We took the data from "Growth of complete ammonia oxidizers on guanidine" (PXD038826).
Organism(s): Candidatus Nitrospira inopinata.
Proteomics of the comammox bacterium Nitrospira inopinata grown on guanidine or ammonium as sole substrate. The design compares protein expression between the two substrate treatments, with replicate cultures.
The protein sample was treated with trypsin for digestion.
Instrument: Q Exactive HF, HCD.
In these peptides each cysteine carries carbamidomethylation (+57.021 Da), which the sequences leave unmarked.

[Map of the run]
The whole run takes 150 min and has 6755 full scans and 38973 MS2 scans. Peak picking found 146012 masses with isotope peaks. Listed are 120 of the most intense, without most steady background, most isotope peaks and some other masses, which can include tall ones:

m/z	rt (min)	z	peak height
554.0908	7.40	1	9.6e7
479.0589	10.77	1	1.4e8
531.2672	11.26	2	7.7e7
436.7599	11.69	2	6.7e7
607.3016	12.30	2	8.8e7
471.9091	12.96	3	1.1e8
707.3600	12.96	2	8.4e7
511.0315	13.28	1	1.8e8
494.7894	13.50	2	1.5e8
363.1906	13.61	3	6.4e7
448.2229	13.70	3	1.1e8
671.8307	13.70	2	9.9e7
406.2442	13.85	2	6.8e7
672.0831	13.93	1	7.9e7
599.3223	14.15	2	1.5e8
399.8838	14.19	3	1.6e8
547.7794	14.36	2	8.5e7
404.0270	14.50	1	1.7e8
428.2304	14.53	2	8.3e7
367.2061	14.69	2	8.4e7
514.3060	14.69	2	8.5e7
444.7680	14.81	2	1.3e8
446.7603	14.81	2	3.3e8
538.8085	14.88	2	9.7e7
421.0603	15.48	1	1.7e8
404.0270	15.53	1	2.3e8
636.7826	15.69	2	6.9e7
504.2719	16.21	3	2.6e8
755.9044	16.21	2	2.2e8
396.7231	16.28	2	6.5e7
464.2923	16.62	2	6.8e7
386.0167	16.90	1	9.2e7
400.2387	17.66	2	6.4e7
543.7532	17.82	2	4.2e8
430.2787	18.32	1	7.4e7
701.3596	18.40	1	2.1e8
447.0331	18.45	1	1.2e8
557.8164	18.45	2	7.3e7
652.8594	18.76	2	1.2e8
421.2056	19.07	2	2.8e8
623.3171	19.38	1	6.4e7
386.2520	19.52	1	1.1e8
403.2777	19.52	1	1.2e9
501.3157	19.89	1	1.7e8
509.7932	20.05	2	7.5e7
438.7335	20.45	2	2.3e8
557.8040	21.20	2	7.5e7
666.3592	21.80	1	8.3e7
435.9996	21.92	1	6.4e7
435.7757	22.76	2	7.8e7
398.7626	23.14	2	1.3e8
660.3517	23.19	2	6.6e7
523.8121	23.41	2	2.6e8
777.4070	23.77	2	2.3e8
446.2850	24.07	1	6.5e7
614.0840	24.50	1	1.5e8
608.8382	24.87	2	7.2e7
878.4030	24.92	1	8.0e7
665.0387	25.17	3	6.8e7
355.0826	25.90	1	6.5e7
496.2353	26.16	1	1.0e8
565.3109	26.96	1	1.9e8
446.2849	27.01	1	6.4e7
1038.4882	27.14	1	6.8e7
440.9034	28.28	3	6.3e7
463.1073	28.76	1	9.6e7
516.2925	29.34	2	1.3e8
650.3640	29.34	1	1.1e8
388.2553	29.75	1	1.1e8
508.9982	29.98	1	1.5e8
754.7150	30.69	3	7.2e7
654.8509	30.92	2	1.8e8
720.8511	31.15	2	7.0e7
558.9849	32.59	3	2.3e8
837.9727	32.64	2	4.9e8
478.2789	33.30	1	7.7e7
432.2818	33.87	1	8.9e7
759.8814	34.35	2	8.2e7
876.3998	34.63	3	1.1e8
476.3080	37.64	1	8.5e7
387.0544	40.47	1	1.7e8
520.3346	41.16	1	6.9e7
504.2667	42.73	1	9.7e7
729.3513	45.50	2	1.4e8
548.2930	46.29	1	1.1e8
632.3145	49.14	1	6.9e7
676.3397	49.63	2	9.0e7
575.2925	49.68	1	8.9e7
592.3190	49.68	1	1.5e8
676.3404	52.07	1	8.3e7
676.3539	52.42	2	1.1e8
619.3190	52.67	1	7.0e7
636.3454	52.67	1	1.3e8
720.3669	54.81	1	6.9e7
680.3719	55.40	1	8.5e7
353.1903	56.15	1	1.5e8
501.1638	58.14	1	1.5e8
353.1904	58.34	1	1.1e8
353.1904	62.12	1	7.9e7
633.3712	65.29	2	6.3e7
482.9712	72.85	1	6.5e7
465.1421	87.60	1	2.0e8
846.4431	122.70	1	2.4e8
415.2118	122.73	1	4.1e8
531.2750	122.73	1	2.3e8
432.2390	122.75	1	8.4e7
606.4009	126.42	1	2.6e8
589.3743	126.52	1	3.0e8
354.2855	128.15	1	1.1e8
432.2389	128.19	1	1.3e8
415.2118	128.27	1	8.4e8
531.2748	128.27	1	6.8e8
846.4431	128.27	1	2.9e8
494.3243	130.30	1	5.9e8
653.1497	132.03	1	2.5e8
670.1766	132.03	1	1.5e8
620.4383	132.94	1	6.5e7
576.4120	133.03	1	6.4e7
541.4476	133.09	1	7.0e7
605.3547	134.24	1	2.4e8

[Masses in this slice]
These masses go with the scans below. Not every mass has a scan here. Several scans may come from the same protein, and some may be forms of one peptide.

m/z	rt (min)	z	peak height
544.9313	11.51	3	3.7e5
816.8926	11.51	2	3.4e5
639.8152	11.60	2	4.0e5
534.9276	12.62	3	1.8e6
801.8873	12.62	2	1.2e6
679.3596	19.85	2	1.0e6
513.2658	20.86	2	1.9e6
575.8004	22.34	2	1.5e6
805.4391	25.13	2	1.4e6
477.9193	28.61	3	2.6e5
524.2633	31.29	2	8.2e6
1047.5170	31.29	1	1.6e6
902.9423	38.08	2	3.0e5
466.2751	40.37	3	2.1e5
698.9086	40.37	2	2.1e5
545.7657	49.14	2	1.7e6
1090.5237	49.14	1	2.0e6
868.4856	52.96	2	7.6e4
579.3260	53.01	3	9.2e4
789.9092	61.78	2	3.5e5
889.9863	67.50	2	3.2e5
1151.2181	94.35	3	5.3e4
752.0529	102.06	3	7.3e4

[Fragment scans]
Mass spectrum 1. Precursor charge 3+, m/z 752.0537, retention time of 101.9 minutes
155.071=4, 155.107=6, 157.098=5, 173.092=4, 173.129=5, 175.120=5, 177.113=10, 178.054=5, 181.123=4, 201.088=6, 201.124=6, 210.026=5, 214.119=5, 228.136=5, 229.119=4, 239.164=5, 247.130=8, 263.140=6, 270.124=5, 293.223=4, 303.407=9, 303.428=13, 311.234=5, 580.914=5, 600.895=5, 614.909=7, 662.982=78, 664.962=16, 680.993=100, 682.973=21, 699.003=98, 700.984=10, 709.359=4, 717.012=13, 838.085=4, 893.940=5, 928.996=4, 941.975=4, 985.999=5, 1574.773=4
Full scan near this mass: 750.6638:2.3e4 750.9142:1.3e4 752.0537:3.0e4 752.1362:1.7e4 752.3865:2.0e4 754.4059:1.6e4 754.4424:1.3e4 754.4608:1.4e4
Assignment: unassigned

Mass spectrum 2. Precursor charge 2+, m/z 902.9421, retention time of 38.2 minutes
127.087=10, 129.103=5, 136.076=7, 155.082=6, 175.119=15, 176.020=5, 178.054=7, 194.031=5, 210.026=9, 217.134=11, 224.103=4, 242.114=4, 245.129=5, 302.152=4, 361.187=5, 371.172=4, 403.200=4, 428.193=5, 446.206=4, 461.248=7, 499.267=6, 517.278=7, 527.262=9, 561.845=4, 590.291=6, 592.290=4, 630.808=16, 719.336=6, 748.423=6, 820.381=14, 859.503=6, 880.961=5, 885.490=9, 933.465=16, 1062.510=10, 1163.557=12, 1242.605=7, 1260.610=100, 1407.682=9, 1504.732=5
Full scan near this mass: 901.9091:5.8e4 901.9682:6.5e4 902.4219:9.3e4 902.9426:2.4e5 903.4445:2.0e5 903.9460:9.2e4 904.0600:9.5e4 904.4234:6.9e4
Assignment: VGSGPFPTELTEETGQR [almost certain]
Peak identities: int. GP-CO 127.087 | a2 129.103 | int. GP 155.082 | y1 175.119 | int. PF-CO 217.134 | int. SGP-H2O 224.103 | int. SGP 242.114 | int. PF 245.129 | int. GPF 302.152 | y4 461.248 | b6-H2O 527.262 | y5 590.291 | y11²⁺ 630.808 | y6 719.336 | y7 820.381 | y8 933.465 | y9 1062.510 | y10 1163.557 | y11-H2O 1242.605 | y11 1260.610 | y12 1407.682 | y13 1504.732

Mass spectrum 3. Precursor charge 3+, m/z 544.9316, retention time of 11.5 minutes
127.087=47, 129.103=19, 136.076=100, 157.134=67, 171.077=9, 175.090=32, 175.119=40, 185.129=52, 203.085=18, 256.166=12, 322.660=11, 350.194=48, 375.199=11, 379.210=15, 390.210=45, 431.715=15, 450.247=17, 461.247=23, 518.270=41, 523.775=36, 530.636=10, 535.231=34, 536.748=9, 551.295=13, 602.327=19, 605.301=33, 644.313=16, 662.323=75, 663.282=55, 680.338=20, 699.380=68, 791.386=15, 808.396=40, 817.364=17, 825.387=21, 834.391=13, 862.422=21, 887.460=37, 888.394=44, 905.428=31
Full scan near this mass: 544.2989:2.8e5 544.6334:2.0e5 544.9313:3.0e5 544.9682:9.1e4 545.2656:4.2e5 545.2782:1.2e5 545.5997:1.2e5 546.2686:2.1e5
Assignment: AAVHATEQYGSGAGASR [almost certain]
Peak identities: immonium Y 136.076 | y1 175.119 | y8-H2O²⁺ 322.660 | b4 379.210 | y4 390.210 | b5 450.247 | y5 461.247 | y6 518.270 | b6 551.295 | y7 605.301 | y8-H2O 644.313 | y8 662.323 | b7 680.338 | b8 808.396 | y9 825.387

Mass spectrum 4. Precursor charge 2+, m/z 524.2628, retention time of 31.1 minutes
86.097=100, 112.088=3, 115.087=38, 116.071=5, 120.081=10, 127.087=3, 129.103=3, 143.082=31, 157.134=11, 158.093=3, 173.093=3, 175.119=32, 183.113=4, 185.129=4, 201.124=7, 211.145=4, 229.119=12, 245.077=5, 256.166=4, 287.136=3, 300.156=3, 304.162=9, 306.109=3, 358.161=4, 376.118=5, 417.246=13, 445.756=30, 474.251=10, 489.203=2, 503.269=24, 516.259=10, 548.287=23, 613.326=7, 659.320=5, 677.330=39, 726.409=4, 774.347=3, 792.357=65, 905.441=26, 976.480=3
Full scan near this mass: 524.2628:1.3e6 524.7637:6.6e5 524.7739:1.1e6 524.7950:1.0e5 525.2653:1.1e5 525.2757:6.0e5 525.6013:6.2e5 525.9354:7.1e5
Assignment: AALDEMIER [almost certain]
Peak identities: immonium L/I 86.097 | immonium R-NH3 112.088 | a2 115.087 | b2 143.082 | int. AL-CO 157.134 | y1-NH3 158.093 | y1 175.119 | int. AL 185.129 | int. LD-CO 201.124 | int. LD 229.119 | int. DE 245.077 | b3 256.166 | y2-NH3 287.136 | int. ALD 300.156 | y2 304.162 | int. LDE 358.161 | int. DEM 376.118 | y3 417.246 | int. LDEM 489.203 | y4 548.287 | y5-H2O 659.320 | y5 677.330 | y6-H2O 774.347 | y6 792.357 | y7 905.441 | y8 976.480

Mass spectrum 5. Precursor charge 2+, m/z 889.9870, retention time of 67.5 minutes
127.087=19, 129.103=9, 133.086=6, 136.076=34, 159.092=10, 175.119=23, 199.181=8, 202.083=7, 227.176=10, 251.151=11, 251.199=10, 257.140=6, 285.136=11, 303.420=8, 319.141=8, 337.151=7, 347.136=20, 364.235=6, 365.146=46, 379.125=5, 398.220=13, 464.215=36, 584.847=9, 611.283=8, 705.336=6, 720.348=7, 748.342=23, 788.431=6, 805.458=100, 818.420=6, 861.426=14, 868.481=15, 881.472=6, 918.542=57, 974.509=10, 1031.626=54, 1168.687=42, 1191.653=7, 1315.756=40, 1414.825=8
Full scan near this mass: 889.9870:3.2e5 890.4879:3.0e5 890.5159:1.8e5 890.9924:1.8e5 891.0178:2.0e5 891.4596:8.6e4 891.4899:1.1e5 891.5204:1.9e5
Assignment: (carb)-GTYVFHLIPSGILYR [highly likely]
Peak identities: immonium Y 136.076 | y1 175.119 | int. LI-CO 199.181 | b2 202.083 | int. LI 227.176 | int. HL 251.151 | int. FH-CO 257.140 | int. FH 285.136 | a3 337.151 | b3-H2O 347.136 | int. HLI 364.235 | b3 365.146 | int. FHL 398.220 | b4 464.215 | y10²⁺ 584.847 | b5 611.283 | a6 720.348 | b6 748.342 | y7-NH3 788.431 | y7 805.458 | b7 861.426 | precursor-NH3²⁺ 881.472 | y8 918.542 | b8 974.509 | y9 1031.626 | y10 1168.687 | y11 1315.756 | y12 1414.825

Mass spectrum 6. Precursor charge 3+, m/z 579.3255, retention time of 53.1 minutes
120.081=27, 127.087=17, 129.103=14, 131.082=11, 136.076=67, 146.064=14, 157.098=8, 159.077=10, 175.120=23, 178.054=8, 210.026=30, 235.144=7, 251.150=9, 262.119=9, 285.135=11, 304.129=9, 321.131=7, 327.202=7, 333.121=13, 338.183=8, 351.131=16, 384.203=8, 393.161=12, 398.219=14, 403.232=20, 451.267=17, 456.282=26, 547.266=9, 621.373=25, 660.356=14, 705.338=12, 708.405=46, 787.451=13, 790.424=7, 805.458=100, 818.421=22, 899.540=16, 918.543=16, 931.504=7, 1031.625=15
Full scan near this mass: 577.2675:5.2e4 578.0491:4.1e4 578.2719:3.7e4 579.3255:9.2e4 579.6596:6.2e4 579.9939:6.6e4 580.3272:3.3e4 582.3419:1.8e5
Compared with scan 5, the neutral mass is about 43.00 Da lighter. The peaks in common include scan 5's y1, y7, y8 and y9. Moved by the same mass: that scan's b2 to 159.077, b6 to 705.338, b7 to 818.421, b8 to 931.504.
Assignment: GTYVFHLIPSGILYR [almost certain]
Peak identities: immonium F 120.081 | a2 131.082 | immonium Y 136.076 | b2 159.077 | y1 175.120 | int. HL 251.150 | int. FH 285.135 | b3-H2O 304.129 | y2 338.183 | int. VFH 384.203 | int. FHL 398.219 | y7²⁺ 403.232 | y3 451.267 | int. YVFH 547.266 | y5 621.373 | b6 705.338 | y6 708.405 | y7-H2O 787.451 | a7 790.424 | y7 805.458 | b7 818.421 | y8 918.543 | b8 931.504 | y9 1031.625

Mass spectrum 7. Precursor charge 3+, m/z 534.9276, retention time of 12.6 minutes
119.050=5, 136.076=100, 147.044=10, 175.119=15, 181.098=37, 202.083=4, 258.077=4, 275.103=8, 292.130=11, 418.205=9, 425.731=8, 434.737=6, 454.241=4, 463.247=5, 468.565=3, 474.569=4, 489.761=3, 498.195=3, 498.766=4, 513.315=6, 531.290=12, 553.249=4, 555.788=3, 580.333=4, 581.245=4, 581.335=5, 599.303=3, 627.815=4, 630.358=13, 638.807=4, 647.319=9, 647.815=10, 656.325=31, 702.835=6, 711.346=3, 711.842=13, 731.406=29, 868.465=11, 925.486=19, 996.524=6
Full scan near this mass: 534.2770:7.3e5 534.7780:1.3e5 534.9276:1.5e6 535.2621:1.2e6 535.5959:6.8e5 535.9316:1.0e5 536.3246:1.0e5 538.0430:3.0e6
Assignment: YQGGSNAGHTVINER [almost certain]
Peak identities: immonium Y 136.076 | y1 175.119 | int. SN 202.083 | b2-NH3 275.103 | b2 292.130 | y3 418.205 | y7-H2O²⁺ 425.731 | y7²⁺ 434.737 | y8-H2O²⁺ 454.241 | y8²⁺ 463.247 | y9-H2O²⁺ 489.761 | y9²⁺ 498.766 | y4 531.290 | y10²⁺ 555.788 | y11²⁺ 599.303 | y12²⁺ 627.815 | y5 630.358 | y13-H2O²⁺ 647.319 | y13-NH3²⁺ 647.815 | y13²⁺ 656.325 | y14-H2O²⁺ 711.346 | y14-NH3²⁺ 711.842 | y6 731.406 | y7 868.465 | y8 925.486 | y9 996.524

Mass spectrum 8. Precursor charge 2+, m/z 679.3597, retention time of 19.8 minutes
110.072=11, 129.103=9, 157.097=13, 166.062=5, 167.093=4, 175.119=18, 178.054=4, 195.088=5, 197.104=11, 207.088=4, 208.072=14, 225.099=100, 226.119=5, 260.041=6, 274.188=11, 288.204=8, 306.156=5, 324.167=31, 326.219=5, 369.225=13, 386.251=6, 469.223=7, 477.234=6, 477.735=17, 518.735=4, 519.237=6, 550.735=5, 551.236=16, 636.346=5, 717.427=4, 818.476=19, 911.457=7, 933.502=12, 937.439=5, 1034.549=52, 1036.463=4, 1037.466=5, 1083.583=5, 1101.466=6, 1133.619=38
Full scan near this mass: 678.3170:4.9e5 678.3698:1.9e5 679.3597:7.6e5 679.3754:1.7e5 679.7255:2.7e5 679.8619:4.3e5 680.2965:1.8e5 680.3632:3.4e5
Assignment: SHVTDTTTLLNR [almost certain]
Peak identities: immonium H 110.072 | y1 175.119 | a2 197.104 | b2-H2O 207.088 | b2 225.099 | b3-H2O 306.156 | b3 324.167 | y6 717.427 | y7 818.476 | y8 933.502 | y9 1034.549 | y10 1133.619

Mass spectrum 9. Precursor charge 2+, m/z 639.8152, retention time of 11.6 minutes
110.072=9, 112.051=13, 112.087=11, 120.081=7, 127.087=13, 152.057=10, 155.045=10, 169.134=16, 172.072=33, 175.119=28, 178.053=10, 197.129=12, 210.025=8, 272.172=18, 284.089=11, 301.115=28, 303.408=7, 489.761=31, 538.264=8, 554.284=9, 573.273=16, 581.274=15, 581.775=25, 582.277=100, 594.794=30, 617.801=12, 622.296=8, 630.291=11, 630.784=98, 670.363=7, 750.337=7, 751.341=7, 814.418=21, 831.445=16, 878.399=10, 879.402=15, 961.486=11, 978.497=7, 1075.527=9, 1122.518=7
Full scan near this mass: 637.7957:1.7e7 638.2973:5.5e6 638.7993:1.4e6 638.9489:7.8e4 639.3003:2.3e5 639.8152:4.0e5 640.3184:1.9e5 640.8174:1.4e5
Assignment: GNEFGSTTGRPR [highly likely]
Peak identities: immonium R-NH3 112.087 | immonium F 120.081 | b2-NH3 155.045 | b2 172.072 | y1 175.119 | y2 272.172 | b3-NH3 284.089 | b3 301.115 | y9²⁺ 489.761 | y10²⁺ 554.284 | y6-NH3 670.363 | y8-NH3 814.418 | y8 831.445 | y9-NH3 961.486

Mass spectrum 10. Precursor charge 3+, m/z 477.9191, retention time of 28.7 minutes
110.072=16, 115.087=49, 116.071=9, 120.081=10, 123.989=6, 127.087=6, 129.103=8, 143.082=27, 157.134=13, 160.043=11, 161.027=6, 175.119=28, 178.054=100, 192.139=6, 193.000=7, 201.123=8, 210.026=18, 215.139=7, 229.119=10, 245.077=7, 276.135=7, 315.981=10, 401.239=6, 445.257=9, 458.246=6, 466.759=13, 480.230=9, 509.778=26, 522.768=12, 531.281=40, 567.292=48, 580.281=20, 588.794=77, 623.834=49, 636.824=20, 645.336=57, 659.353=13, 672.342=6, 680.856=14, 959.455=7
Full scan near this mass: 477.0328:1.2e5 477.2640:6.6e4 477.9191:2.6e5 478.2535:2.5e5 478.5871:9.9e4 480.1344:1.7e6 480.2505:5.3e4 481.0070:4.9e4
Assignment: AALDEMIERGK(carb)R [more likely than not]
Peak identities: a2 115.087 | b2 143.082 | y1 175.119 | int. LD-CO 201.123 | int. LD 229.119 | int. DE 245.077 | y6²⁺ 401.239 | y7-NH3²⁺ 458.246 | y7²⁺ 466.759 | y8-NH3²⁺ 522.768 | y8²⁺ 531.281 | y9-NH3²⁺ 580.281 | y9²⁺ 588.794 | y10-NH3²⁺ 636.824 | y10²⁺ 645.336 | y11-NH3²⁺ 672.342 | y11²⁺ 680.856

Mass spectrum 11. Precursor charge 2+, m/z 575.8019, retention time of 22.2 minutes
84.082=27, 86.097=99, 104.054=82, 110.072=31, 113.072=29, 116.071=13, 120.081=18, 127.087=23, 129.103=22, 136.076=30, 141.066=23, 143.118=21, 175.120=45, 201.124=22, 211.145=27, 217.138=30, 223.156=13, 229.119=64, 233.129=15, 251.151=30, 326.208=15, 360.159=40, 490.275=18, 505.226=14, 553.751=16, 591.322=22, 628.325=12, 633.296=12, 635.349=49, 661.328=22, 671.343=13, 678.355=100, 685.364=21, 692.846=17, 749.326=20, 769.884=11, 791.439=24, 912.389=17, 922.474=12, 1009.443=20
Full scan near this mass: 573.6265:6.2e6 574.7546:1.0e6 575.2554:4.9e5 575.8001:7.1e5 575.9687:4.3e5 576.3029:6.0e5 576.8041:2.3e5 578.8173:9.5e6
Assignment: IDMISTGSK(carb)R [highly likely]
Peak identities: immonium L/I 86.097 | immonium M 104.054 | y1 175.120 | a2 201.124 | b2 229.119 | b3 360.159 | y4 490.275 | y5 591.322 | b6 661.328 | y6 678.355 | y7 791.439 | y8 922.474

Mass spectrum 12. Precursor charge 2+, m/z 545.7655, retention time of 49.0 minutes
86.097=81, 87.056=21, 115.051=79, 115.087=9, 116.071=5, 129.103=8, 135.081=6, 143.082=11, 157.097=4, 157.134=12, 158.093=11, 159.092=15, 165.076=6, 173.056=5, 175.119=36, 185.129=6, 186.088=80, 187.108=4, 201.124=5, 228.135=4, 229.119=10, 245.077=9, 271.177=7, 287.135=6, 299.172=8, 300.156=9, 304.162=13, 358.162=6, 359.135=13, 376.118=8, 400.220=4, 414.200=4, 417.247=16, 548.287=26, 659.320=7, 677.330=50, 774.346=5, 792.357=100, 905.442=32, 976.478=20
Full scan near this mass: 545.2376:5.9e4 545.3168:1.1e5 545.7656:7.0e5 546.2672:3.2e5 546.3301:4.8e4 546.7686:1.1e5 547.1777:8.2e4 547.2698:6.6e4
Compared with scan 4, this peptide measures about 43.01 Da heavier. Shared peaks include scan 4's y1, y2, y3, y4, y5, y6, y7 and y8. Shifted by that mass: scan 4's b2 to 186.088, b3 to 299.172.
Assignment: (carb)-AALDEMIER [highly likely]
Peak identities: immonium L/I 86.097 | a1 87.056 | b1 115.051 | int. AL-CO 157.134 | a2 158.093 | y1 175.119 | int. AL 185.129 | b2 186.088 | int. LD-CO 201.124 | int. LD 229.119 | int. DE 245.077 | a3 271.177 | y2-NH3 287.135 | b3 299.172 | int. ALD 300.156 | y2 304.162 | int. LDE 358.162 | int. DEM 376.118 | y3-NH3 400.220 | b4 414.200 | y3 417.247 | y4 548.287 | y5-H2O 659.320 | y5 677.330 | y6-H2O 774.346 | y6 792.357 | y7 905.442 | y8 976.478

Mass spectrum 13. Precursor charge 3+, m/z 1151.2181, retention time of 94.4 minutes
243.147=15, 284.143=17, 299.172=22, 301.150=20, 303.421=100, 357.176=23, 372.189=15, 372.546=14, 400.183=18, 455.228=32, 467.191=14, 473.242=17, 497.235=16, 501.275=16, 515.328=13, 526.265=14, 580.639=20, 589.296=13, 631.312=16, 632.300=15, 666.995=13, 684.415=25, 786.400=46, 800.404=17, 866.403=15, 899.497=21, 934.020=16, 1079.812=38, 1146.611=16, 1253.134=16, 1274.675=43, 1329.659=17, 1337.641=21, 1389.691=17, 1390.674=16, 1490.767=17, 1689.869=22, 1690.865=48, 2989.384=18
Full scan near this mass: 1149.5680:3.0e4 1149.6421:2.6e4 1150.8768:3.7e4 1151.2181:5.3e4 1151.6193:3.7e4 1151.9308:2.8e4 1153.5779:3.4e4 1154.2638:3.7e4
Assignment: no confident match

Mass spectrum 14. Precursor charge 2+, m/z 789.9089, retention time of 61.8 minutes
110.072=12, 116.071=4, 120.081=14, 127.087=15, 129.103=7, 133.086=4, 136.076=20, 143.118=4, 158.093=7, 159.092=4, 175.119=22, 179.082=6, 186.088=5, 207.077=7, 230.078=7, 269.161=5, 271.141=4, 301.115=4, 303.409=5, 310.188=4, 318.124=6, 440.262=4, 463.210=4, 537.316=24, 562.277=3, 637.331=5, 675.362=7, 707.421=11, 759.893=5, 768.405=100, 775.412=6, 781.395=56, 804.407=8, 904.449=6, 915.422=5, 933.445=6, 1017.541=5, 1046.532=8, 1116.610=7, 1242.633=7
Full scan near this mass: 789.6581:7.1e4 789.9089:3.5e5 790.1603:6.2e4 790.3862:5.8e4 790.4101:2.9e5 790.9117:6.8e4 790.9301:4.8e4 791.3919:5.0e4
Assignment: (carb)-YLGRIEELVQCR [highly likely]
Peak identities: immonium Y 136.076 | y1-NH3 158.093 | y1 175.119 | a1 179.082 | b1 207.077 | y2-NH3 318.124 | y3 463.210 | y4 562.277 | y5 675.362 | b6 775.412 | precursor-NH3²⁺ 781.395 | y6 804.407 | b7 904.449 | y7 933.445 | b8 1017.541 | y8 1046.532 | b9 1116.610 | y10-NH3 1242.633

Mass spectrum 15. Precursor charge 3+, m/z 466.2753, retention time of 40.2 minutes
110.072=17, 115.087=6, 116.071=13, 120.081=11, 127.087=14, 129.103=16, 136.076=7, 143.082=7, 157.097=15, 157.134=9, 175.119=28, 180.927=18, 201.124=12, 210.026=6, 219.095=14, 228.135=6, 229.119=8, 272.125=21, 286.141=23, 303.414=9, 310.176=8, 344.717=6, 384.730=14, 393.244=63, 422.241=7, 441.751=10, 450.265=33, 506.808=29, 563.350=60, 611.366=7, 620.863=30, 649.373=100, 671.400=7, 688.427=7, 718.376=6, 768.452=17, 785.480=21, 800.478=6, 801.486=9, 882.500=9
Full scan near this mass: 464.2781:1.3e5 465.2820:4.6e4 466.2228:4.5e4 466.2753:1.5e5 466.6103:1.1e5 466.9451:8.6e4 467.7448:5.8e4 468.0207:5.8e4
Assignment: VGDLLNPPLFRR [almost certain]
Peak identities: immonium F 120.081 | a2 129.103 | b2 157.097 | y1 175.119 | int. DL-CO 201.124 | int. LN 228.135 | int. DL 229.119 | b3 272.125 | int. GDL 286.141 | y5²⁺ 344.717 | y6-NH3²⁺ 384.730 | y6²⁺ 393.244 | int. LNPP 422.241 | y7-NH3²⁺ 441.751 | y7²⁺ 450.265 | y8²⁺ 506.808 | y9²⁺ 563.350 | int. PPLFR 611.366 | y10²⁺ 620.863 | y11²⁺ 649.373 | y5-NH3 671.400 | y5 688.427 | y6-NH3 768.452 | y6 785.480 | y7-NH3 882.500

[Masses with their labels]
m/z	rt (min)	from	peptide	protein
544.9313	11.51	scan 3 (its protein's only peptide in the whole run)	AAVHATEQYGSGAGASR	bioF (rests on one peptide)
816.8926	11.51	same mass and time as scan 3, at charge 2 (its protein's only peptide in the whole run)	AAVHATEQYGSGAGASR	bioF (rests on one peptide)
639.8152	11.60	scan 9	GNEFGSTTGRPR	purA
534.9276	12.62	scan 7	YQGGSNAGHTVINER	purA
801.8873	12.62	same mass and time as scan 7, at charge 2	YQGGSNAGHTVINER	purA
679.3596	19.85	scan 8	SHVTDTTTLLNR	purA
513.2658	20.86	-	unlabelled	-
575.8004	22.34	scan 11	IDMISTGSK(carb)R	purA
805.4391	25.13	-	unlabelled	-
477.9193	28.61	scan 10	AALDEMIERGK(carb)R (uncertain)	YtxH domain-containing protein (A0A0S4KPB0), if the peptide is right
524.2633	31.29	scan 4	AALDEMIER	YtxH domain-containing protein (A0A0S4KPB0)
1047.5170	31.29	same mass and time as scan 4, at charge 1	AALDEMIER	YtxH domain-containing protein (A0A0S4KPB0)
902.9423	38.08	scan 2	VGSGPFPTELTEETGQR	purA
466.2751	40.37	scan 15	VGDLLNPPLFRR	purA
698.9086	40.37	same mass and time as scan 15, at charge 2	VGDLLNPPLFRR	purA
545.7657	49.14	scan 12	(carb)-AALDEMIER	YtxH domain-containing protein (A0A0S4KPB0)
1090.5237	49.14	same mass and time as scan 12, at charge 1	(carb)-AALDEMIER	YtxH domain-containing protein (A0A0S4KPB0)
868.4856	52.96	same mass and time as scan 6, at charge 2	GTYVFHLIPSGILYR	purA
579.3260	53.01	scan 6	GTYVFHLIPSGILYR	purA
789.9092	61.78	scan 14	(carb)-YLGRIEELVQCR	purA
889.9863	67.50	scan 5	(carb)-GTYVFHLIPSGILYR	purA
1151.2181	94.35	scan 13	unlabelled	-
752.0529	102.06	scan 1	unlabelled	-

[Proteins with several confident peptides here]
- Scans 2, 5, 6, 7, 8, 9, 11, 14 and 15: 8 peptides of Adenylosuccinate synthetase (purA, A0A0S4KRV6, Candidatus Nitrospira). These scans cover residues 33-62, 148-159, 199-210, 273-289, 294-305 and 397-418 of its 437 residues.